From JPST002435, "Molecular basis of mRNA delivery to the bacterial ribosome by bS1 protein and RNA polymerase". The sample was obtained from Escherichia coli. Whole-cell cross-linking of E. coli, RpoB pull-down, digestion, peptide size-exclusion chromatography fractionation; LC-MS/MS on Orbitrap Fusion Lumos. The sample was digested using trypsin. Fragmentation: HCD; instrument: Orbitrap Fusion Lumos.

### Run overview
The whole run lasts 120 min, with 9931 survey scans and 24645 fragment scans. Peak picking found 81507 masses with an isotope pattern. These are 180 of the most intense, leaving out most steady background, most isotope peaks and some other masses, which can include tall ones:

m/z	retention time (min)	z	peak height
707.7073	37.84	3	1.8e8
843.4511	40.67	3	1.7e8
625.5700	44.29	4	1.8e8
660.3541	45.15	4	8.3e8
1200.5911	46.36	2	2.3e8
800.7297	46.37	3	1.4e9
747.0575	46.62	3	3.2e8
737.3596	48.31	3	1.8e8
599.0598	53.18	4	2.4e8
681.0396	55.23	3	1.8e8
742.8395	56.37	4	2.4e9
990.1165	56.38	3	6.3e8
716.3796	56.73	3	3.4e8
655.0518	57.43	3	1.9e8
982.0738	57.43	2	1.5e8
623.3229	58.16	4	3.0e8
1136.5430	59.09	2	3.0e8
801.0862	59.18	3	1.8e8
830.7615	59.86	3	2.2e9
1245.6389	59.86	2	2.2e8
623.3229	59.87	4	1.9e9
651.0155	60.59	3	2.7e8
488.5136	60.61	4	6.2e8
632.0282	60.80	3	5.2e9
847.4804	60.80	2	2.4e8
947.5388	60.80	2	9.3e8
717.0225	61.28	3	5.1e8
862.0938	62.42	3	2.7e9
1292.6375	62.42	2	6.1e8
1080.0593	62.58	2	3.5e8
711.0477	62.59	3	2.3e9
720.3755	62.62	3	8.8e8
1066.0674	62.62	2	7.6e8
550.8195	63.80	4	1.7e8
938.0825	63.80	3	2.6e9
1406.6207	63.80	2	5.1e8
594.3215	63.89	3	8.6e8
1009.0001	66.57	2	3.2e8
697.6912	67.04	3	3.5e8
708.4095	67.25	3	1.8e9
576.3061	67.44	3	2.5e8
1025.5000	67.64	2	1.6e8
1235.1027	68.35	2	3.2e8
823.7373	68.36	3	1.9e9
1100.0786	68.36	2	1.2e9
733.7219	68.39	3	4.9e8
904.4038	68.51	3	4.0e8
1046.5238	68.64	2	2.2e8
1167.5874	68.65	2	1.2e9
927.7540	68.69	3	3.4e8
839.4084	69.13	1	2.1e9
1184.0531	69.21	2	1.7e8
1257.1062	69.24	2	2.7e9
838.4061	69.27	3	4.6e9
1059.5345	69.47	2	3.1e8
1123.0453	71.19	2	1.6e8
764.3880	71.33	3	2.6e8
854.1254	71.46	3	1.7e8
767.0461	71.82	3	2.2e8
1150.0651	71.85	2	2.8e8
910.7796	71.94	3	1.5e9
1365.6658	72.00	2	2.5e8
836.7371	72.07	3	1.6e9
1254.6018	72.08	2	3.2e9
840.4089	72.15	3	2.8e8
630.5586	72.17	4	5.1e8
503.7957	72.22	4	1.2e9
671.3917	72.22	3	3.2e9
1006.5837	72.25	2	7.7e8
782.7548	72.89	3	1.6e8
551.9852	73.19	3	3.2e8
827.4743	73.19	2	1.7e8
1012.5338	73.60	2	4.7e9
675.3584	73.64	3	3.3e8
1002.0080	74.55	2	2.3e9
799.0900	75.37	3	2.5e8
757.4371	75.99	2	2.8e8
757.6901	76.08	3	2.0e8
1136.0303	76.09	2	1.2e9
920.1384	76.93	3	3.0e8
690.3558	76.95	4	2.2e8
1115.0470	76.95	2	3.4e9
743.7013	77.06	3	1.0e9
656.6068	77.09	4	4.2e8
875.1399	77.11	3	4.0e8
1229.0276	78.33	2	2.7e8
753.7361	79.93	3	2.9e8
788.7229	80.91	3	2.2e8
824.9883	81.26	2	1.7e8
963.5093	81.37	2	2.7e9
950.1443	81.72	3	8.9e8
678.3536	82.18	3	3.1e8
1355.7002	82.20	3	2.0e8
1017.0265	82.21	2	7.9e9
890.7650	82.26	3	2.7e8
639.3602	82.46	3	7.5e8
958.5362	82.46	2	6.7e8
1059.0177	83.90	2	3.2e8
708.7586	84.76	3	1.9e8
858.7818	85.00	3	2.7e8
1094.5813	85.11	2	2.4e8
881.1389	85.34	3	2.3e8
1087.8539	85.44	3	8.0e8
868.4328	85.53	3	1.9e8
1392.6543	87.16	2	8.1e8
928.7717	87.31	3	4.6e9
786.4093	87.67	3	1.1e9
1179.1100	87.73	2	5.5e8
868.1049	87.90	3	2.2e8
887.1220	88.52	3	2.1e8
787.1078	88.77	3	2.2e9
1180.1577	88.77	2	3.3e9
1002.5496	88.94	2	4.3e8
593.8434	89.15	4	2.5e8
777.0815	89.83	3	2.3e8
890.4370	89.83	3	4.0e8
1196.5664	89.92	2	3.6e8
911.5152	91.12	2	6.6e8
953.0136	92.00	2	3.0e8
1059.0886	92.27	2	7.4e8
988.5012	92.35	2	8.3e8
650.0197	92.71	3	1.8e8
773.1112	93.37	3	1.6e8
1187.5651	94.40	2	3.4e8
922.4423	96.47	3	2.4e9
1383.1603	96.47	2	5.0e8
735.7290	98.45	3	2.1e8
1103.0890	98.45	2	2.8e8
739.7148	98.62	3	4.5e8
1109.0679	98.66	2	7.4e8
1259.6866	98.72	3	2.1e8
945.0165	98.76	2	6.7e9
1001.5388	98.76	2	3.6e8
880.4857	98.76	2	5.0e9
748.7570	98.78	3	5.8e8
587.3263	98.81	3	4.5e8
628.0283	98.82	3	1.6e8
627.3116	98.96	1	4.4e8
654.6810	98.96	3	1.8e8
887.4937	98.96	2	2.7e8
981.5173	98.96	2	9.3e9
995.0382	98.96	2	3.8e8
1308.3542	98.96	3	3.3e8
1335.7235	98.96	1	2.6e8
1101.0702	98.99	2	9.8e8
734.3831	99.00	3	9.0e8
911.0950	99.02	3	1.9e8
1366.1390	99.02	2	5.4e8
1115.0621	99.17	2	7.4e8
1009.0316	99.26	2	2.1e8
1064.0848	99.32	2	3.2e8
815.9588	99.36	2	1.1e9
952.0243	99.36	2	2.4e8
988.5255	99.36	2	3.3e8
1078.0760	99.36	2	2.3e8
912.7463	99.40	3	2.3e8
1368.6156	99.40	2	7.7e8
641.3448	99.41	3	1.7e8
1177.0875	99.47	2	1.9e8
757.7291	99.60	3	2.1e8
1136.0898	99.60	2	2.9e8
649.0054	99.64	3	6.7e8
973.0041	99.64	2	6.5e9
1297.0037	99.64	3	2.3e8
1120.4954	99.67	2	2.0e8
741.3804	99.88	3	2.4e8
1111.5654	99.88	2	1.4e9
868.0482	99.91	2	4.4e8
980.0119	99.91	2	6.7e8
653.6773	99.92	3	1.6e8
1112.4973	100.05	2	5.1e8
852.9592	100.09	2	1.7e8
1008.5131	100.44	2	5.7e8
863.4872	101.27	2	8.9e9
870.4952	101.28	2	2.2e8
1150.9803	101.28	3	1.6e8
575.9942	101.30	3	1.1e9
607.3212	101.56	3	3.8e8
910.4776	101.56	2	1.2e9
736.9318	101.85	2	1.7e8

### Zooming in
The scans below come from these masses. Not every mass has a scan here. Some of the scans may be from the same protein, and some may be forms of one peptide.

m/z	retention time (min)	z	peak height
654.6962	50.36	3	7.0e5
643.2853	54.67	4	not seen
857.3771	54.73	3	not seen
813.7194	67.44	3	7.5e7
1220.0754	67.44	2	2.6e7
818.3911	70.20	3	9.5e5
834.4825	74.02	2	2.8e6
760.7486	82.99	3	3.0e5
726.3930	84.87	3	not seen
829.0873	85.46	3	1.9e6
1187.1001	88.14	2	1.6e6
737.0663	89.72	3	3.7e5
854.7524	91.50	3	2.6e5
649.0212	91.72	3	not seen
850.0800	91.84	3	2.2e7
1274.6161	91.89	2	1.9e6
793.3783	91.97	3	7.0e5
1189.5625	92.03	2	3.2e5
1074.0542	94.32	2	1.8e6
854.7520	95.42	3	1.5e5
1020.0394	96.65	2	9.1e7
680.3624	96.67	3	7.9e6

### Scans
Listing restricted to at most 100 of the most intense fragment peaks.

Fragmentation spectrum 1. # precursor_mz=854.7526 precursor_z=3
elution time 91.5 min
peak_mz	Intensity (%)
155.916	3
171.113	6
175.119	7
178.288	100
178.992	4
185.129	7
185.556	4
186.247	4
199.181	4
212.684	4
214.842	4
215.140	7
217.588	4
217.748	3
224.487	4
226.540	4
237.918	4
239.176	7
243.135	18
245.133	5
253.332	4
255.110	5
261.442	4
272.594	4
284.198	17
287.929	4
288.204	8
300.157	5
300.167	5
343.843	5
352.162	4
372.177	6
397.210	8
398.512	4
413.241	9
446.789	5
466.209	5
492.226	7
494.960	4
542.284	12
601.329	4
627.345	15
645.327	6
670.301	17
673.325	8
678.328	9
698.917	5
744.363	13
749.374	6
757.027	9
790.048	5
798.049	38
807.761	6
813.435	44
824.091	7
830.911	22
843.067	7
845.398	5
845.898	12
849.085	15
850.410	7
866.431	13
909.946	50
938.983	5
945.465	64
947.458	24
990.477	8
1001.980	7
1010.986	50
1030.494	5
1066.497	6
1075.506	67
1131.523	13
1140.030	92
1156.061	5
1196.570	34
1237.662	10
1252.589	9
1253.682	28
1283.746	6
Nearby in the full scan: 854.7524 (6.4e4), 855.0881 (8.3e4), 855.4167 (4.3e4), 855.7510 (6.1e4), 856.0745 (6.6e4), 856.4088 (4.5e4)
Best hit: GLIEEMASAYEDPKE[Methyl]VIEFYSK
Posterior probability: 55%
Other contenders: GLIEEMASAYEDPKEVIE[Methyl]FYSK (25%); GLIEEMASAYEDPK[Methyl]EVIEFYSK (5%)
From: Trigger factor (tig, P0A851)
Assignments for the first candidate: b2 171.113, int. IE-28 215.140, int. IE 243.135, b3 284.198, int. IEE 372.177, y3 397.210, b4 413.241, b5 542.284, y10(2+) 627.345, a6 645.327, b6 673.325, b7 744.363, y12(2+) 749.374, y20(3+) 798.049, y13(2+) 830.911, y14(2+) 866.431, y15(2+) 909.946, b17(2+) 945.465, y17-18(2+) 1001.980, y17(2+) 1010.986, y18-18(2+) 1066.497, y18(2+) 1075.506, y19-17(2+) 1131.523, y19(2+) 1140.030, y20(2+) 1196.570, y10 1253.682

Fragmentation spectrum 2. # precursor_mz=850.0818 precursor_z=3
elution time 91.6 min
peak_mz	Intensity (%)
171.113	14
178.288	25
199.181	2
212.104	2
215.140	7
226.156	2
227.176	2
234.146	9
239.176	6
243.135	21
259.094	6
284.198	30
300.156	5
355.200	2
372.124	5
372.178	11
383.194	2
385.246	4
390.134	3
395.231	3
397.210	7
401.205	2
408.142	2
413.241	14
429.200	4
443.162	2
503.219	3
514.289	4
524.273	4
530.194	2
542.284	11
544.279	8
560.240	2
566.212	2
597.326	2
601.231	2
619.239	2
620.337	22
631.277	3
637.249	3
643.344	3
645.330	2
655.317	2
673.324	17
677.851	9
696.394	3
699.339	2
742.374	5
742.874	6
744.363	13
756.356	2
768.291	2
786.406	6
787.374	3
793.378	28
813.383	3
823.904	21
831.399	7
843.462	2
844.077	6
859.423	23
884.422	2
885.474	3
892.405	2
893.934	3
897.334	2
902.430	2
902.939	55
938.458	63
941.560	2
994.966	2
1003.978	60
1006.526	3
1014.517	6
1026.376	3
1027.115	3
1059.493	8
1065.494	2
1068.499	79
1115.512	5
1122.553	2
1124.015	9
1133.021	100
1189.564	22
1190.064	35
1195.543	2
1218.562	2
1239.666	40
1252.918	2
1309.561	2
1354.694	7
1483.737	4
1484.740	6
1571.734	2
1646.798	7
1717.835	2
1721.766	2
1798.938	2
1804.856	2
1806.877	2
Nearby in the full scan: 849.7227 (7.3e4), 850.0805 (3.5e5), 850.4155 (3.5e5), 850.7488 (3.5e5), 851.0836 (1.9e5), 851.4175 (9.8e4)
Best hit: GLIEEMASAYEDPKEVIEFYSK
Posterior probability: 99%
From: Trigger factor (tig, P0A851)
Assignments: b2 171.113, int. LI-28 199.181, int. IE-28 215.140, int. PK 226.156, int. LI 227.176, y2 234.146, int. IE 243.135, int. EE 259.094, b3 284.198, int. PKE 355.200, int. EEM-18 372.124, int. IEE 372.178, a4 385.246, int. EEM 390.134, b4-18 395.231, y3 397.210, int. YED 408.142, b4 413.241, int. IEEM 503.219, a5 514.289, b5-18 524.273, b5 542.284, y4 544.279, y10(2+) 620.337, a6 645.330, b6-18 655.317, b6 673.324, y11(2+) 677.851, int. PKEVIE 696.394, y12(2+) 742.374, y12(2+) iso1 742.874, b7 744.363, y6 786.406, y20(3+) 793.378, b8-18 813.383, y13(2+) 823.904, b8 831.399, precursor-18(3+) 844.077, y14(2+) 859.423, b9-18 884.422, y7 885.474, y15-18(2+) 893.934, b9 902.430, y15(2+) 902.939, b17(2+) 938.458, y17-18(2+) 994.966, y17(2+) 1003.978, y8 1014.517, y18-18(2+) 1059.493, b10 1065.494, y18(2+) 1068.499, y19-18(2+) 1124.015, y19(2+) 1133.021, y20(2+) 1189.564, y20(2+) iso1 1190.064, y10 1239.666, b12 1309.561, y11 1354.694, y12 1483.737, y12 iso1 1484.740, y13 1646.798, y14 1717.835, y15 1804.856

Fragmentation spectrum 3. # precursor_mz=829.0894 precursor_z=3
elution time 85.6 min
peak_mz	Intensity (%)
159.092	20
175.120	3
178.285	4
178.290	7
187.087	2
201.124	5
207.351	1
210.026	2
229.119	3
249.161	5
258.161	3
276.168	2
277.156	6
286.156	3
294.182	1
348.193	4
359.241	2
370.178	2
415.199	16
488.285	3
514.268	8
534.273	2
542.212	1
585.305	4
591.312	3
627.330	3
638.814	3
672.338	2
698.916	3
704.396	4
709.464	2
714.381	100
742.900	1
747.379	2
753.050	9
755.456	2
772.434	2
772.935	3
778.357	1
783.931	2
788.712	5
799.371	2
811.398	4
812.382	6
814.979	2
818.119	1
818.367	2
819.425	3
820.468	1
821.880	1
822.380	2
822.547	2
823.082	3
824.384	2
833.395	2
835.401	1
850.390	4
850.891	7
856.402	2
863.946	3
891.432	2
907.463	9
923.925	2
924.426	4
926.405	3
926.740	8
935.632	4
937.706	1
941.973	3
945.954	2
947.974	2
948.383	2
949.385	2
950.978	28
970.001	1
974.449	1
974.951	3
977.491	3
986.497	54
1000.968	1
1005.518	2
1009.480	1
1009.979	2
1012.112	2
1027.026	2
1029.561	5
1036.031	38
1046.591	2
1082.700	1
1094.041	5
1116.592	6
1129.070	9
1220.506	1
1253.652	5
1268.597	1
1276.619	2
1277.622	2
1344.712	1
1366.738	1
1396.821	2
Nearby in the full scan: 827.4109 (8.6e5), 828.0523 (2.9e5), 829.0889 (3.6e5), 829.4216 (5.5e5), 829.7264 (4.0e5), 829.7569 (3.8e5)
Best hit: DLWVASSC[Carbamidomethyl]SLLHSPIDLSVETR
Posterior probability: 99%
From: 5-methyltetrahydropteroyltriglutamate--homocysteine methyltransferase (metE, Q8X8L5)
Assignments: immonium W 159.092, y1 175.120, a2 201.124, b2 229.119, int. WV-28 258.161, y2 276.168, int. WV 286.156, b3 415.199, b4 514.268, b5 585.305, y5 591.312, y11(2+) 627.330, b6 672.338, y6 704.396, y20(3+) 753.050, y14(2+) 783.931, y7 819.425, precursor-18(3+) 823.082, y15(2+) 863.946, b16(2+) 891.432, y16(2+) 907.463, y17-18(2+) 941.973, b17(2+) 947.974, y17(2+) 950.978, y18-18(2+) 977.491, y18(2+) 986.497, y19-18(2+) 1027.026, y9 1029.561, y19(2+) 1036.031, y10 1116.592, y20(2+) 1129.070, y11 1253.652, y12 1366.738

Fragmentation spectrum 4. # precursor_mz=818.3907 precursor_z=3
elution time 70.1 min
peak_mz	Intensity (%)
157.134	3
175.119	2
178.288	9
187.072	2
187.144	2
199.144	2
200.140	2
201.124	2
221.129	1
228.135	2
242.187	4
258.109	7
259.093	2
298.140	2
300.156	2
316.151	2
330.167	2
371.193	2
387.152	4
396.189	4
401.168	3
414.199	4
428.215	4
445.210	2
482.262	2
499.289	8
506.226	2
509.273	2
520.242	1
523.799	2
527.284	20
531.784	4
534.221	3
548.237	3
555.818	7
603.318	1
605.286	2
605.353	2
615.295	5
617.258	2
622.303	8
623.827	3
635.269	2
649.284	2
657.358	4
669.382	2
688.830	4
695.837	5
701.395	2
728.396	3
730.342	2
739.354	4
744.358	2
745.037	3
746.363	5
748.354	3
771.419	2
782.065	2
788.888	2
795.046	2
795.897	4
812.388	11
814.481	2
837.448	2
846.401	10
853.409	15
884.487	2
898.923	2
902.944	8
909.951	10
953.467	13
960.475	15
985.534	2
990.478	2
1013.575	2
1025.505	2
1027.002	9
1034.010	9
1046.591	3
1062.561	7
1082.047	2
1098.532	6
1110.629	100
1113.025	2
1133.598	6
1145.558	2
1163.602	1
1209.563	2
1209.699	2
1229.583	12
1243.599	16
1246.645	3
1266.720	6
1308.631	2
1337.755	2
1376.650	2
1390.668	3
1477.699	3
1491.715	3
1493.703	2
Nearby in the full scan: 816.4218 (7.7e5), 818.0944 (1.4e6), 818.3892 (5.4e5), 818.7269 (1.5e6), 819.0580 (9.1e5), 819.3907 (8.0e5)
Best hit: AGEEFTIDVTFPEEYHAE[Methyl]NLK
Posterior probability: 25%
Other contenders: AGEEFTIDVTFPEE[Methyl]YHAENLK (5%); AGEEFTIDVTFPE[Methyl]EYHAENLK (5%)
From: Trigger factor (tig, P0A851), if the peptide is right
Assignments for the first candidate: y2-18 242.187, b3 258.109, int. DVT-18 298.140, int. DVT 316.151, int. TID 330.167, int. E[Methyl]NL 371.193, b4 387.152, y4-18 499.289, a5 506.226, b5 534.221, b6-18 617.258, y10(2+) 622.303, b6 635.269, y11(2+) 695.837, b7-18 730.342, y12(2+) 746.363, b7 748.354, y13(2+) 795.897, precursor-18(3+) 812.388, y14(2+) 853.409, y15(2+) 909.951, y16(2+) 960.475, y17-17(2+) 1025.505, y17(2+) 1034.010, y18(2+) 1098.532, y10 1243.599, y11 1390.668, y12 1491.715

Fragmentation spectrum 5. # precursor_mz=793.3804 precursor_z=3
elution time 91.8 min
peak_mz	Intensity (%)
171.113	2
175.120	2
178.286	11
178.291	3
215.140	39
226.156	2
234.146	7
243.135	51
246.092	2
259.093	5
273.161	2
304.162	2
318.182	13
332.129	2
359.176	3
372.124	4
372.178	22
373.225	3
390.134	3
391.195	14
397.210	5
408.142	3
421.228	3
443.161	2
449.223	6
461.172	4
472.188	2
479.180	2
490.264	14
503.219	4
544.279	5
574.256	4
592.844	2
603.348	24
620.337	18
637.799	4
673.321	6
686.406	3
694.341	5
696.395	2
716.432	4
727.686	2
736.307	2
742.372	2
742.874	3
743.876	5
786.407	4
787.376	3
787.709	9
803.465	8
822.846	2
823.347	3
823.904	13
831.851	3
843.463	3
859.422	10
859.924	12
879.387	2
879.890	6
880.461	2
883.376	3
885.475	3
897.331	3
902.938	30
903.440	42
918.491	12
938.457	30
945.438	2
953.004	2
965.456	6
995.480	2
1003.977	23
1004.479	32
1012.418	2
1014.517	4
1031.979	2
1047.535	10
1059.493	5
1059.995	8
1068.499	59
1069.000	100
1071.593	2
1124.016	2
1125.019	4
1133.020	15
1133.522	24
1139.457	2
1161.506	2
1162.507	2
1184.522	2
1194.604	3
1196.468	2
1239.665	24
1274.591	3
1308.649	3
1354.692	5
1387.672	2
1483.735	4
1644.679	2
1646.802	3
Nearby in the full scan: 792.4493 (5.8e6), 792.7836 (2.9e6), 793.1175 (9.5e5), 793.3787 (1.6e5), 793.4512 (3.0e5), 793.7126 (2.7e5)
Compared with scan 2, this peptide measures about 170.10 Da lighter. The peaks in common include that scan's y12(2+), y13, y13(2+), y14(2+), y15(2+), y17(2+), y18(2+) and y19(2+). Moved by the same mass: scan 2's b4 to 243.135 (b2 here), b5 to 372.178 (b3 here), b6 to 503.219 (b4 here), b7 to 574.256 (b5 here), b12 to 1139.457 (b10 here).
Best hit: IEEMASAYEDPKEVIEFYSK
Posterior probability: 99%
From: Trigger factor (tig, P0A851)
Assignments: a2 215.140, int. PK 226.156, y2 234.146, b2 243.135, int. EE 259.093, int. EMA 332.129, int. EEM-18 372.124, b3 372.178, int. EEM 390.134, y3 397.210, int. YED 408.142, int. EEMA 461.172, int. AYED 479.180, b4 503.219, y4 544.279, b5 574.256, y10(2+) 620.337, y5 673.321, int. PKEVIE 696.395, y12(2+) 742.372, y12(2+) iso1 742.874, y6 786.407, precursor-18(3+) 787.376, precursor-17(3+) 787.709, y13(2+) 823.904, y14(2+) 859.422, y14(2+) iso1 859.924, y7 885.475, y15(2+) 902.938, y15(2+) iso1 903.440, y16(2+) 938.457, y17(2+) 1003.977, y17(2+) iso1 1004.479, y8 1014.517, y18-18(2+) 1059.493, y18-17(2+) 1059.995, y18(2+) 1068.499, y18(2+) iso1 1069.000, y19-18(2+) 1124.016, y19(2+) 1133.020, y19(2+) iso1 1133.522, b10 1139.457, y10 1239.665, y11 1354.692, y12 1483.735, y13 1646.802

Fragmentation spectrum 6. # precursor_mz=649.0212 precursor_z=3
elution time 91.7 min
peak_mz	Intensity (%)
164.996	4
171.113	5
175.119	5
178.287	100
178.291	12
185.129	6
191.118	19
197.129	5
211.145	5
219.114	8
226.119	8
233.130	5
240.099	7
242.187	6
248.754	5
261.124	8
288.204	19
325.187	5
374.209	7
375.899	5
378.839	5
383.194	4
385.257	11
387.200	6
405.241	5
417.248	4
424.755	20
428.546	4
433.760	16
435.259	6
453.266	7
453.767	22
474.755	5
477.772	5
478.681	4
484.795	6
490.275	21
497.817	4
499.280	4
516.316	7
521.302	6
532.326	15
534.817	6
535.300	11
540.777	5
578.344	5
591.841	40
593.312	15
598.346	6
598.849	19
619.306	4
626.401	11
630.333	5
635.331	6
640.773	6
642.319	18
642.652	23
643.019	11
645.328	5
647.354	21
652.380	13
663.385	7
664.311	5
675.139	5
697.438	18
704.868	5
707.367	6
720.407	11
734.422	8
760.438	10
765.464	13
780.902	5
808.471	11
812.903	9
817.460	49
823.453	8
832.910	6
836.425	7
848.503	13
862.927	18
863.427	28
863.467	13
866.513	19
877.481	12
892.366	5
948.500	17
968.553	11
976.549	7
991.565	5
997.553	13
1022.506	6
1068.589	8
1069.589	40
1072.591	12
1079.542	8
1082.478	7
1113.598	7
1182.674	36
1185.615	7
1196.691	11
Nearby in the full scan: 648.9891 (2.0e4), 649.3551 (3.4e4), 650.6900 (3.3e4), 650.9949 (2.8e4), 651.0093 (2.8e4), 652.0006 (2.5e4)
Best hit: RLPVDALTMMGLDFPLR
Posterior probability: 99%
From: N-acetyl-D-glucosamine kinase (nagK, Q8X8E1)
Assignments: y1 175.119, y2 288.204, int. PVDA 383.194, y3 385.257, b8-18(2+) 424.755, b8(2+) 433.760, y8(2+) 474.755, b9-18(2+) 490.275, b9(2+) 499.280, y4 532.326, b11(2+) 593.312, y5-17 630.333, precursor-18(3+) 643.019, y5 647.354, b6 652.380, b13(2+) 707.367, y6 760.438, b7 765.464, b14(2+) 780.902, y7 817.460, b8-18 848.503, b8 866.513, y8 948.500, b9 997.553, y9 1079.542, b11 1185.615

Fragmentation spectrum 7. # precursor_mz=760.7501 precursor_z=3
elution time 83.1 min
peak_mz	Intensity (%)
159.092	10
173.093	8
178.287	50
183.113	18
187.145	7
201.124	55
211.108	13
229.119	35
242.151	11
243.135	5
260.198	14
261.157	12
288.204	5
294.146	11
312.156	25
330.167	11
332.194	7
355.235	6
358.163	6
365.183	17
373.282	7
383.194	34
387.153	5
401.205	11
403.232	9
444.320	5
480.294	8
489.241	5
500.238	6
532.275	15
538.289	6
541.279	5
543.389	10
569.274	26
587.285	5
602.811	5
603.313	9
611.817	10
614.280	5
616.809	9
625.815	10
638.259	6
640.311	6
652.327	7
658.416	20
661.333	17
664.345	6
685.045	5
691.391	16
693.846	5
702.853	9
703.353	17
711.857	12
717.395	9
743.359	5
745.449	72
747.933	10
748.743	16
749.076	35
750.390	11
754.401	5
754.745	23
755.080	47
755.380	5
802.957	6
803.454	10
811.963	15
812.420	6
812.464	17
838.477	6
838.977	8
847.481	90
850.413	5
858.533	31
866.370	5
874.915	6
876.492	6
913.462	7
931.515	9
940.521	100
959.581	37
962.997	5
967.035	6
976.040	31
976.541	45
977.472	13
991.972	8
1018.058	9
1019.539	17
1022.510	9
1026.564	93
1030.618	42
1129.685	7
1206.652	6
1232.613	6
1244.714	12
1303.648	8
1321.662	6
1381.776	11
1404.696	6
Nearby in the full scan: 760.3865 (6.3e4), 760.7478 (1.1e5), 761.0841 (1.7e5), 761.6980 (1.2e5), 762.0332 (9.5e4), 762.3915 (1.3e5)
Best hit: EVTAWAQLHDVATLSDVALLK
Posterior probability: 99%
From: Putative transposase InsL for insertion sequence element IS186A (insL1, P0CF91)
Assignments: immonium W 159.092, int. TA 173.093, y3(2+) 187.145, a2 201.124, b2-18 211.108, b2 229.119, int. QL 242.151, y2 260.198, b3-18 312.156, b3 330.167, y3 373.282, b4-18 383.194, b4 401.205, y4 444.320, y9(2+) 480.294, y5 543.389, b5-18 569.274, b5 587.285, b11-18(2+) 616.809, b11(2+) 625.815, b6-18 640.311, b12-18(2+) 652.327, y6 658.416, b12(2+) 661.333, y13(2+) 691.391, b13-18(2+) 702.853, b13(2+) 711.857, y7 745.449, y14(2+) 747.933, precursor-18(3+) 754.745, precursor-17(3+) 755.080, y15-18(2+) 802.957, y15-17(2+) 803.454, y15(2+) 811.963, y15(2+) iso1 812.464, y16-18(2+) 838.477, y16-18(2+) iso1 838.977, y16(2+) 847.481, y8 858.533, y17-18(2+) 931.515, y17(2+) 940.521, y9 959.581, y18-18(2+) 967.035, y18(2+) 976.040, y18(2+) iso1 976.541, y19-17(2+) 1018.058, y19(2+) 1026.564, y10 1030.618, y11 1129.685, b11-18 1232.613, y12 1244.714, b12-18 1303.648, b12 1321.662, y13 1381.776, b13-18 1404.696

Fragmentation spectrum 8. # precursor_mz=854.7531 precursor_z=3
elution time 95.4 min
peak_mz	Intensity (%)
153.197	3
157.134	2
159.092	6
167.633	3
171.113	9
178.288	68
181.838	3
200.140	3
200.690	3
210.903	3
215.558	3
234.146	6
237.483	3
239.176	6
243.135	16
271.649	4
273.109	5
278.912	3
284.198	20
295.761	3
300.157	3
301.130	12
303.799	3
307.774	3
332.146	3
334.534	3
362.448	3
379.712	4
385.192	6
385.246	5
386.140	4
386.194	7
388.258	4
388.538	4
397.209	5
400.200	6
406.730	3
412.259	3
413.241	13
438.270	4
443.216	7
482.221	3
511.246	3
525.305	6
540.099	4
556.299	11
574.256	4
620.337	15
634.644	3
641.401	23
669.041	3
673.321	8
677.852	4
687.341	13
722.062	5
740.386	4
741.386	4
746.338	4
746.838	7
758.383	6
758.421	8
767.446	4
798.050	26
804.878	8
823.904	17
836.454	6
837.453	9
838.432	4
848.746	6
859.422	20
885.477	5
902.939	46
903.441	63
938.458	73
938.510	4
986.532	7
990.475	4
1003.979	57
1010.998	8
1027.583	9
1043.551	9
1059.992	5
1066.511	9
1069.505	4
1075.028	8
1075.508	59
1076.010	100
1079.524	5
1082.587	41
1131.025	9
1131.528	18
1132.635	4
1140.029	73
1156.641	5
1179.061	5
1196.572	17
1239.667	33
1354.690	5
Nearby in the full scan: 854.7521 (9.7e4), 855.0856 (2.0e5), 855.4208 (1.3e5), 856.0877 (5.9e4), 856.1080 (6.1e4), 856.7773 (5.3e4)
Relative to scan 2, the neutral mass is about 14.01 Da heavier. Shared peaks include scan 2's y10, y10(2+), y11, y11(2+), y13(2+), y14(2+), y15(2+) and y17(2+). Shifted by that mass, divided by the ion's charge: that scan's b5 to 556.299, b6 to 687.341, b7 to 758.383, y18(2+) to 1075.508, y19(2+) to 1140.029.
Best hit: GLIEE[Methyl]MASAYEDPKEVIEFYSK
Posterior probability: 90%
From: Trigger factor (tig, P0A851)
Assignments: b2 171.113, y2 234.146, int. IE 243.135, int. EE[Methyl] 273.109, b3 284.198, y6-17(2+) 385.192, a4 385.246, int. IEE[Methyl] 386.194, y3 397.209, b4 413.241, b5 556.299, y10(2+) 620.337, y5 673.321, y11(2+) 677.852, b6 687.341, b7 758.383, y20(3+) 798.050, y13(2+) 823.904, precursor-18(3+) 848.746, y14(2+) 859.422, y7 885.477, y15(2+) 902.939, y15(2+) iso1 903.441, y16(2+) 938.458, y17(2+) 1003.979, y18-18(2+) 1066.511, y18(2+) 1075.508, y18(2+) iso1 1076.010, y19-18(2+) 1131.025, y19-18(2+) iso1 1131.528, y19(2+) 1140.029, y20(2+) 1196.572, y10 1239.667, y11 1354.690

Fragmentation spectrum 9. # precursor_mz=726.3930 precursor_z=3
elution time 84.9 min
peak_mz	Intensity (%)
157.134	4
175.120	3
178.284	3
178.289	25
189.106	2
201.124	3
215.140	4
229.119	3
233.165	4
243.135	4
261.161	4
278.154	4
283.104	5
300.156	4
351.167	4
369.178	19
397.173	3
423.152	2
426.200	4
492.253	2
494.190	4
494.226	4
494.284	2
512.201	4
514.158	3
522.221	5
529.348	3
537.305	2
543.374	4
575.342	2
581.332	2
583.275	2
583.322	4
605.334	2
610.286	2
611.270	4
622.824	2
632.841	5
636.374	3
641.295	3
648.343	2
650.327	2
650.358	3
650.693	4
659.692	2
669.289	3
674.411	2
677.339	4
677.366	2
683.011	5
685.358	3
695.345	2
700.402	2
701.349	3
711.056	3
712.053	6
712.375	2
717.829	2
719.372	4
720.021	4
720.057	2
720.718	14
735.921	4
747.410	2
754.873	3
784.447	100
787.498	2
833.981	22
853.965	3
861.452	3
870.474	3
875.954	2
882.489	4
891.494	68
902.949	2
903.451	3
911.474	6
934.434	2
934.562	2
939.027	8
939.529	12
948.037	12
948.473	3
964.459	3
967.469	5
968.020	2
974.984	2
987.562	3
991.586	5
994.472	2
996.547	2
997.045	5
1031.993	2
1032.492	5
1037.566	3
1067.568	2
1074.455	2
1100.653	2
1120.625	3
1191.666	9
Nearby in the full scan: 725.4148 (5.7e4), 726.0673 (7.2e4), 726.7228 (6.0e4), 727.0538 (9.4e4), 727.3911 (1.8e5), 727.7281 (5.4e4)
Best hit: AND[Dehydrated]IDVPAALIDSEIDVLRR
Posterior probability: 85%
From: Trigger factor (tig, P0A851)
Assignments: y1 175.120, int. ID-28 201.124, int. EI-28 215.140, int. ID 229.119, int. EI 243.135, b3 283.104, b5-17 494.190, y8(2+) 494.284, y4 543.374, int. PAALID 581.332, b6 610.286, y12(2+) 700.402, precursor-17(3+) 720.718, y13(2+) 735.921, y14(2+) 784.447, y15(2+) 833.981, y16-18(2+) 882.489, y16(2+) 891.494, y17-18(2+) 939.027, y17-17(2+) 939.529, y17(2+) 948.037, y8 987.562, y18(2+) 996.547, y18(2+) iso1 997.045

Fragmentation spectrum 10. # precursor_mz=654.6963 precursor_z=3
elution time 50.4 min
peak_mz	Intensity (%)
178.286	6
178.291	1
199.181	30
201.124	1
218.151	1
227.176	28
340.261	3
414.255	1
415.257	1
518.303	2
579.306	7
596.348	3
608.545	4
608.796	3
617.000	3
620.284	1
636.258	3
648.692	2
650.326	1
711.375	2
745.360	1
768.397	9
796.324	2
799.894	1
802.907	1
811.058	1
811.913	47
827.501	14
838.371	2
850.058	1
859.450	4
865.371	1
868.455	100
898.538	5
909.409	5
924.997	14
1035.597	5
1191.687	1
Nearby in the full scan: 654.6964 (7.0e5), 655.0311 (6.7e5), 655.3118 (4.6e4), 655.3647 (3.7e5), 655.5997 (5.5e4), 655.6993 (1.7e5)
Best hit: ILLSNDDGVHAPGIQTLAK
Posterior probability: 99%
From: 5'/3'-nucleotidase SurE (surE, P0A842)
Assignments: a2 199.181, y2-17 201.124, y2 218.151, b2 227.176, b3 340.261, y8(2+) 414.255, y4-17 415.257, y10(2+) 518.303, y17(3+) 579.306, y12(2+) 596.348, y18(3+) 617.000, precursor-18(3+) 648.692, y14(2+) 711.375, y15(2+) 768.397, y16-18(2+) 802.907, y16(2+) 811.913, y8 827.501, y17-18(2+) 859.450, y17(2+) 868.455, y9 898.538, y18(2+) 924.997, y10 1035.597, y12 1191.687

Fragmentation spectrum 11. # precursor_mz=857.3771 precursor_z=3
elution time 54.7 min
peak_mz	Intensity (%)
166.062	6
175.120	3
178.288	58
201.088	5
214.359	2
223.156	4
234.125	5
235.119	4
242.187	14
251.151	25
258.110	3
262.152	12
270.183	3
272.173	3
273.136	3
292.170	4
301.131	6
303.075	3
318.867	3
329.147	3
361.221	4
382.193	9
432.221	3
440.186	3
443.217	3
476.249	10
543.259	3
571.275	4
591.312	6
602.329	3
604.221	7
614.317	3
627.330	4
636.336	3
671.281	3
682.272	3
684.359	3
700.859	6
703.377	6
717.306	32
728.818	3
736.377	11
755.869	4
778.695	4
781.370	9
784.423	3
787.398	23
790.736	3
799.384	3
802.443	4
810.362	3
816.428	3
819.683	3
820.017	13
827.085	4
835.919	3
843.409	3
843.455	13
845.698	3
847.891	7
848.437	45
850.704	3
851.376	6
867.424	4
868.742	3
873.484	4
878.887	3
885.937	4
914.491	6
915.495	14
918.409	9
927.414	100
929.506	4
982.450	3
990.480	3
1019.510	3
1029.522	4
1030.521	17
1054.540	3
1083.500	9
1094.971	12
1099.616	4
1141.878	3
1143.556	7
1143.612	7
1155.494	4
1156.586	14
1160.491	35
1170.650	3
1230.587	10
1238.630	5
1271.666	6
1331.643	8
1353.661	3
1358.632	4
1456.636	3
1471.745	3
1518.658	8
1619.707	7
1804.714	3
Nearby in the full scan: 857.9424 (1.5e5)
Best hit: LHMGYDPHTC[Carbamidomethyl]QFTDFELTDSR
Posterior probability: 99%
From: Putative transposase InsL for insertion sequence element IS186A (insL1, P0CF91)
Assignments: y1 175.120, a2 223.156, b2 251.151, y2 262.152, b3 382.193, y5 591.312, b6 717.306, y13(2+) 810.362, y20(3+) 819.683, precursor-18(3+) 851.376, y7 867.424, y14(2+) 878.887, y15-18(2+) 918.409, y15(2+) 927.414, y8 982.450, y9 1083.500, y18(2+) 1094.971, y19(2+) 1160.491, y11 1358.632, y12 1518.658, y13 1619.707

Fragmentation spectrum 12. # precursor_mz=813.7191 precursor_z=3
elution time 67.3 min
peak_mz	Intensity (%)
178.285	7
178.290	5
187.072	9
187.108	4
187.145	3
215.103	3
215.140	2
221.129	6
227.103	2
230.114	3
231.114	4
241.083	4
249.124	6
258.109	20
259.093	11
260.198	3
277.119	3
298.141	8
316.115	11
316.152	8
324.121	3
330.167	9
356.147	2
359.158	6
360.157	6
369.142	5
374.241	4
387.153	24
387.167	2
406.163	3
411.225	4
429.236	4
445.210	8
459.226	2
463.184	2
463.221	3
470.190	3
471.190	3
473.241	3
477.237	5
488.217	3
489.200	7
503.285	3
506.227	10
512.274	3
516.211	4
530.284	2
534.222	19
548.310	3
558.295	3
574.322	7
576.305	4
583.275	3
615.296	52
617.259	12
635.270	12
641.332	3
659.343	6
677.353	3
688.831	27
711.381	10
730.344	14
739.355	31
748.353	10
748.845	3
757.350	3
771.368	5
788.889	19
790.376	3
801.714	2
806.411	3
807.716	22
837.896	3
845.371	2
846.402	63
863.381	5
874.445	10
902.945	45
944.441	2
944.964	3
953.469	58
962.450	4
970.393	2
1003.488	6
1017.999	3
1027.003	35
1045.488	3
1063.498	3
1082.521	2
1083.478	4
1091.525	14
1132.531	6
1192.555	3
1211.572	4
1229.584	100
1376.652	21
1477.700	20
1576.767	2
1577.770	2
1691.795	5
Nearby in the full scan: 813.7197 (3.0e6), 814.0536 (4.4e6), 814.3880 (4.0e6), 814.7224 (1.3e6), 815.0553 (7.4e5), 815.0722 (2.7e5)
Best hit: AGEEFTIDVTFPEEYHAENLK
Posterior probability: 99%
From: Trigger factor (tig, P0A851)
Assignments: int. GE 187.072, int. DV-28 187.108, int. TI-28 187.145, int. DV 215.103, int. TI 215.140, int. FT-28 221.129, int. PE 227.103, a3 230.114, int. FT-18 231.114, int. EE-18 241.083, int. FT 249.124, b3 258.109, int. EE 259.093, y2 260.198, int. EF 277.119, int. DVT-18 298.141, int. GEE 316.115, int. DVT 316.152, int. TID 330.167, int. PEE 356.147, a4 359.158, b4-18 369.142, y3 374.241, b4 387.153, int. EEF 406.163, int. TIDV 429.236, int. GEEF 463.184, int. DVTF 463.221, int. FTID 477.237, y4 503.285, a5 506.227, b5-18 516.211, b5 534.222, y5 574.322, y10(2+) 615.296, b6-18 617.259, b6 635.270, y11(2+) 688.831, y6 711.381, b7-18 730.344, y12(2+) 739.355, b7 748.353, y13(2+) 788.889, precursor-18(3+) 807.716, y14-17(2+) 837.896, b8-18 845.371, y14(2+) 846.402, b8 863.381, y7 874.445, y15(2+) 902.945, b9-18 944.441, y16-17(2+) 944.964, y16(2+) 953.469, b9 962.450, y8 1003.488, y17-18(2+) 1017.999, y17(2+) 1027.003, b10-18 1045.488, b10 1063.498, y18-18(2+) 1082.521, y18(2+) 1091.525, y9 1132.531, b11-18 1192.555, y10-18 1211.572, y10 1229.584, y11 1376.652, y12 1477.700, y13 1576.767, y13 iso1 1577.770, y14 1691.795

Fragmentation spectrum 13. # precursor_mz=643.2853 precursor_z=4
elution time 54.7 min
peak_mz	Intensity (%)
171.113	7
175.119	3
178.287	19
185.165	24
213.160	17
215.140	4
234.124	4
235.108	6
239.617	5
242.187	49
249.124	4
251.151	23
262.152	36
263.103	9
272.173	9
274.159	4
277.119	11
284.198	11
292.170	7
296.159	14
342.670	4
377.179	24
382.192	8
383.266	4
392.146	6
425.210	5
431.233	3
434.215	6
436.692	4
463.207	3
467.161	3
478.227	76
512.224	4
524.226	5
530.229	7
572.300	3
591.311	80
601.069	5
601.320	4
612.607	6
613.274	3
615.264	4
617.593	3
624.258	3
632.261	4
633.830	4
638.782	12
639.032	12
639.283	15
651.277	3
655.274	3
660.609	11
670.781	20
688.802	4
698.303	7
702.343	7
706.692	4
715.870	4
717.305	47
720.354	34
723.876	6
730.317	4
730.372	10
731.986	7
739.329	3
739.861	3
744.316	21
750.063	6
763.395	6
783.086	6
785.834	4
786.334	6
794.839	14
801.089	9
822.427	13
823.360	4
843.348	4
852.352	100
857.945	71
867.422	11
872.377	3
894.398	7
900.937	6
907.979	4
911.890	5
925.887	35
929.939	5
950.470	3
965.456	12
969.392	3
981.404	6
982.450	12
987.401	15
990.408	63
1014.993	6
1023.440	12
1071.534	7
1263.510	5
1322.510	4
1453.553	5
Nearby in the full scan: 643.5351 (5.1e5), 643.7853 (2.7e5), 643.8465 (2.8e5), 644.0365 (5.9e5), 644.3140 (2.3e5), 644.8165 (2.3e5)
Same neutral mass as scan 11, at another charge and at about the same time. Recurring here: that scan's b2, b3, b6, y1, y2, y5, y7 and y8.
Best hit: LHMGYDPHTC[Carbamidomethyl]QFTDFELTDSR
Posterior probability: 99%
From: Putative transposase InsL for insertion sequence element IS186A (insL1, P0CF91)
Assignments: y1 175.119, int. LT 215.140, int. DF-28 235.108, y4(2+) 239.617, int. FT 249.124, b2 251.151, y2 262.152, int. DF 263.103, int. FE 277.119, y5(2+) 296.159, y3 377.179, b3 382.192, int. DFE 392.146, y7-18(2+) 425.210, y7(2+) 434.215, int. MGYD 467.161, y4 478.227, b13(3+) 530.229, y5 591.311, b15(3+) 617.593, int. PHTC[Carbamidomethyl]Q 624.258, precursor-18(4+) 638.782, precursor-17(4+) 639.032, precursor-17(4+) iso1 639.283, b16(3+) 660.609, b11(2+) 670.781, b17(3+) 698.303, y6-18 702.343, b6 717.305, y6 720.354, y18(3+) 730.317, b18(3+) 731.986, b12(2+) 744.316, b13-18(2+) 785.834, b13-18(2+) iso1 786.334, b13(2+) 794.839, b14-18(2+) 843.348, b14(2+) 852.352, y7 867.422, b15(2+) 925.887, b16-18(2+) 981.404, y8 982.450, b16(2+) 990.408

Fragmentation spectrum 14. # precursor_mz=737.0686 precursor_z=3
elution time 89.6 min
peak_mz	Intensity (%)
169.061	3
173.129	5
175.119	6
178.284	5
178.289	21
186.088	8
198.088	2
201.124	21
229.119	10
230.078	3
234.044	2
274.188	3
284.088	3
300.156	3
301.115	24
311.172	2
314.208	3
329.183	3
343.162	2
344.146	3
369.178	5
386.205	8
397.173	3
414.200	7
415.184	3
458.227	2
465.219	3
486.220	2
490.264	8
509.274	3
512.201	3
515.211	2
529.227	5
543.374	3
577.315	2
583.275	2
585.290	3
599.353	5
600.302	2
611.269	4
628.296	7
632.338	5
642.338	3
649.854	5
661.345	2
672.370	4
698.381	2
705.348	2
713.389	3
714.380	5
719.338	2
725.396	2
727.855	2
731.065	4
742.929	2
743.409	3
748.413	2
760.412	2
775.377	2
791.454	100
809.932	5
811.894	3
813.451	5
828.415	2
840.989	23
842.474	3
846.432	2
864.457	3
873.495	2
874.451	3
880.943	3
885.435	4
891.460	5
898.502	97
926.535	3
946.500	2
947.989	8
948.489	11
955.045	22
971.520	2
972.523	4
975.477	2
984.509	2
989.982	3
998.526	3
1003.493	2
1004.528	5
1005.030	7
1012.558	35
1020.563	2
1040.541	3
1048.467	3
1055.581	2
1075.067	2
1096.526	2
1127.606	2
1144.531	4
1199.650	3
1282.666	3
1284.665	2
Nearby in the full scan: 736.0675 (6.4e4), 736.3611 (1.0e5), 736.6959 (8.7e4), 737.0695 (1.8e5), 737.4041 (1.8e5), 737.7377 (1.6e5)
Best hit: none found

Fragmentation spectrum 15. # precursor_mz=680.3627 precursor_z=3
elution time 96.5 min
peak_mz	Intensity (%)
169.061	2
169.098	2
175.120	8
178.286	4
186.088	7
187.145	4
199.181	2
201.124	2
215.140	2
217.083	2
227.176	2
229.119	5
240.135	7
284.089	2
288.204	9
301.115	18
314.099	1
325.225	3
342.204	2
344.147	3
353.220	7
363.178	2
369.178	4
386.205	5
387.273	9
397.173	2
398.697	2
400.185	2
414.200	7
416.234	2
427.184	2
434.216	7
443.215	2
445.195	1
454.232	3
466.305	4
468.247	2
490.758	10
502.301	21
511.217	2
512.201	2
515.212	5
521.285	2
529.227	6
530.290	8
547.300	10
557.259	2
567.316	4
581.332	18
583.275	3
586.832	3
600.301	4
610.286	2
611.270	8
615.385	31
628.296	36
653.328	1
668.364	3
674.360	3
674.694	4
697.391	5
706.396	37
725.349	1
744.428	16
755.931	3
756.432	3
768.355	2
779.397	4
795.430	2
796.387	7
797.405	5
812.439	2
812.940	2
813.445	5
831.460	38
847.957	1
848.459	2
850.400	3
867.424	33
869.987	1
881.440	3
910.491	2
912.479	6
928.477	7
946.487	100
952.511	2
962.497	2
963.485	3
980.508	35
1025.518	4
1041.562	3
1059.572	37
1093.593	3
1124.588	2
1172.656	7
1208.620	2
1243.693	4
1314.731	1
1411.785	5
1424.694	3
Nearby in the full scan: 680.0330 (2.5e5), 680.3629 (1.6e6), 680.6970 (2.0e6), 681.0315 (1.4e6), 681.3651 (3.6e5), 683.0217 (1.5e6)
Best hit: ANDIDVPAALIDSEIDVLR
Posterior probability: 99%
From: Trigger factor (tig, P0A851)
Assignments: b2-17 169.061, int. PA 169.098, y1 175.120, b2 186.088, int. LI-28 199.181, int. DI-28 201.124, int. SE 217.083, int. LI 227.176, int. DI 229.119, int. PAA 240.135, b3-17 284.089, y2 288.204, b3 301.115, int. LID 342.204, int. DID 344.147, int. PAAL 353.220, a4 386.205, y3 387.273, b4-17 397.173, b4 414.200, y7(2+) 416.234, int. DIDV 443.215, int. IDSE 445.195, int. PAALI 466.305, y4 502.301, b5-18 511.217, b5-17 512.201, y9-18(2+) 521.285, b5 529.227, y9(2+) 530.290, int. PAALID 581.332, y10(2+) 586.832, a6 600.301, b6-18 610.286, b6-17 611.270, y5 615.385, b6 628.296, precursor-18(3+) 674.360, precursor-17(3+) 674.694, y13-18(2+) 697.391, y13(2+) 706.396, b7 725.349, y6 744.428, y14(2+) 755.931, y14(2+) iso1 756.432, b8 796.387, y15(2+) 813.445, y7 831.460, b9-17 850.400, b9 867.424, y16(2+) 869.987, y8-18 928.477, y8 946.487, a10 952.511, b10-18 962.497, b10-17 963.485, b10 980.508, y9-18 1041.562, y9 1059.572, b11 1093.593, y10 1172.656, b12 1208.620, y11 1243.693, y12 1314.731, y13 1411.785, b14 1424.694

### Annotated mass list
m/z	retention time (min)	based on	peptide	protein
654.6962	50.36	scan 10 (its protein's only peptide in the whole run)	ILLSNDDGVHAPGIQTLAK	surE (rests on one peptide)
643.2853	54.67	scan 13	LHMGYDPHTC[Carbamidomethyl]QFTDFELTDSR	insL1
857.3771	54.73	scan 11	LHMGYDPHTC[Carbamidomethyl]QFTDFELTDSR	insL1
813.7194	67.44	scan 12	AGEEFTIDVTFPEEYHAENLK	tig
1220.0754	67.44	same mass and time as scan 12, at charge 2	AGEEFTIDVTFPEEYHAENLK	tig
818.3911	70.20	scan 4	AGEEFTIDVTFPEEYHAE[Methyl]NLK (only a guess)	tig, if the peptide is right
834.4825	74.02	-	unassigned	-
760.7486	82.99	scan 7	EVTAWAQLHDVATLSDVALLK	insL1
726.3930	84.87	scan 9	AND[Dehydrated]IDVPAALIDSEIDVLRR	tig
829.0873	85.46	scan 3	DLWVASSC[Carbamidomethyl]SLLHSPIDLSVETR	metE
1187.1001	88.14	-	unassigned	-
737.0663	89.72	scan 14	unassigned	-
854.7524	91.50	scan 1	GLIEEMASAYEDPKE[Methyl]VIEFYSK (site uncertain)	tig
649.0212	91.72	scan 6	RLPVDALTMMGLDFPLR	nagK
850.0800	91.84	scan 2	GLIEEMASAYEDPKEVIEFYSK	tig
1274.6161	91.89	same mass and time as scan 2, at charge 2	GLIEEMASAYEDPKEVIEFYSK	tig
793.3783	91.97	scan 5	IEEMASAYEDPKEVIEFYSK	tig
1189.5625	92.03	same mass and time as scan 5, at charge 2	IEEMASAYEDPKEVIEFYSK	tig
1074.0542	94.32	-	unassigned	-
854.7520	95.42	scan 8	GLIEE[Methyl]MASAYEDPKEVIEFYSK	tig
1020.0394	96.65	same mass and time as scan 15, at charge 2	ANDIDVPAALIDSEIDVLR	tig
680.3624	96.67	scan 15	ANDIDVPAALIDSEIDVLR	tig

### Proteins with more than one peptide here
- Scans 1, 2, 5, 8, 9, 12 and 15: 5 peptides of Trigger factor (tig, P0A851). These scans cover residues 207-227, 297-316 and 369-390 of its 432 residues. Scan 4 may belong here too.
- Scans 7, 11 and 13: 2 peptides of Putative transposase InsL for insertion sequence element IS186A (insL1, P0CF91). These scans cover residues 59-79 and 131-151 of its 370 residues.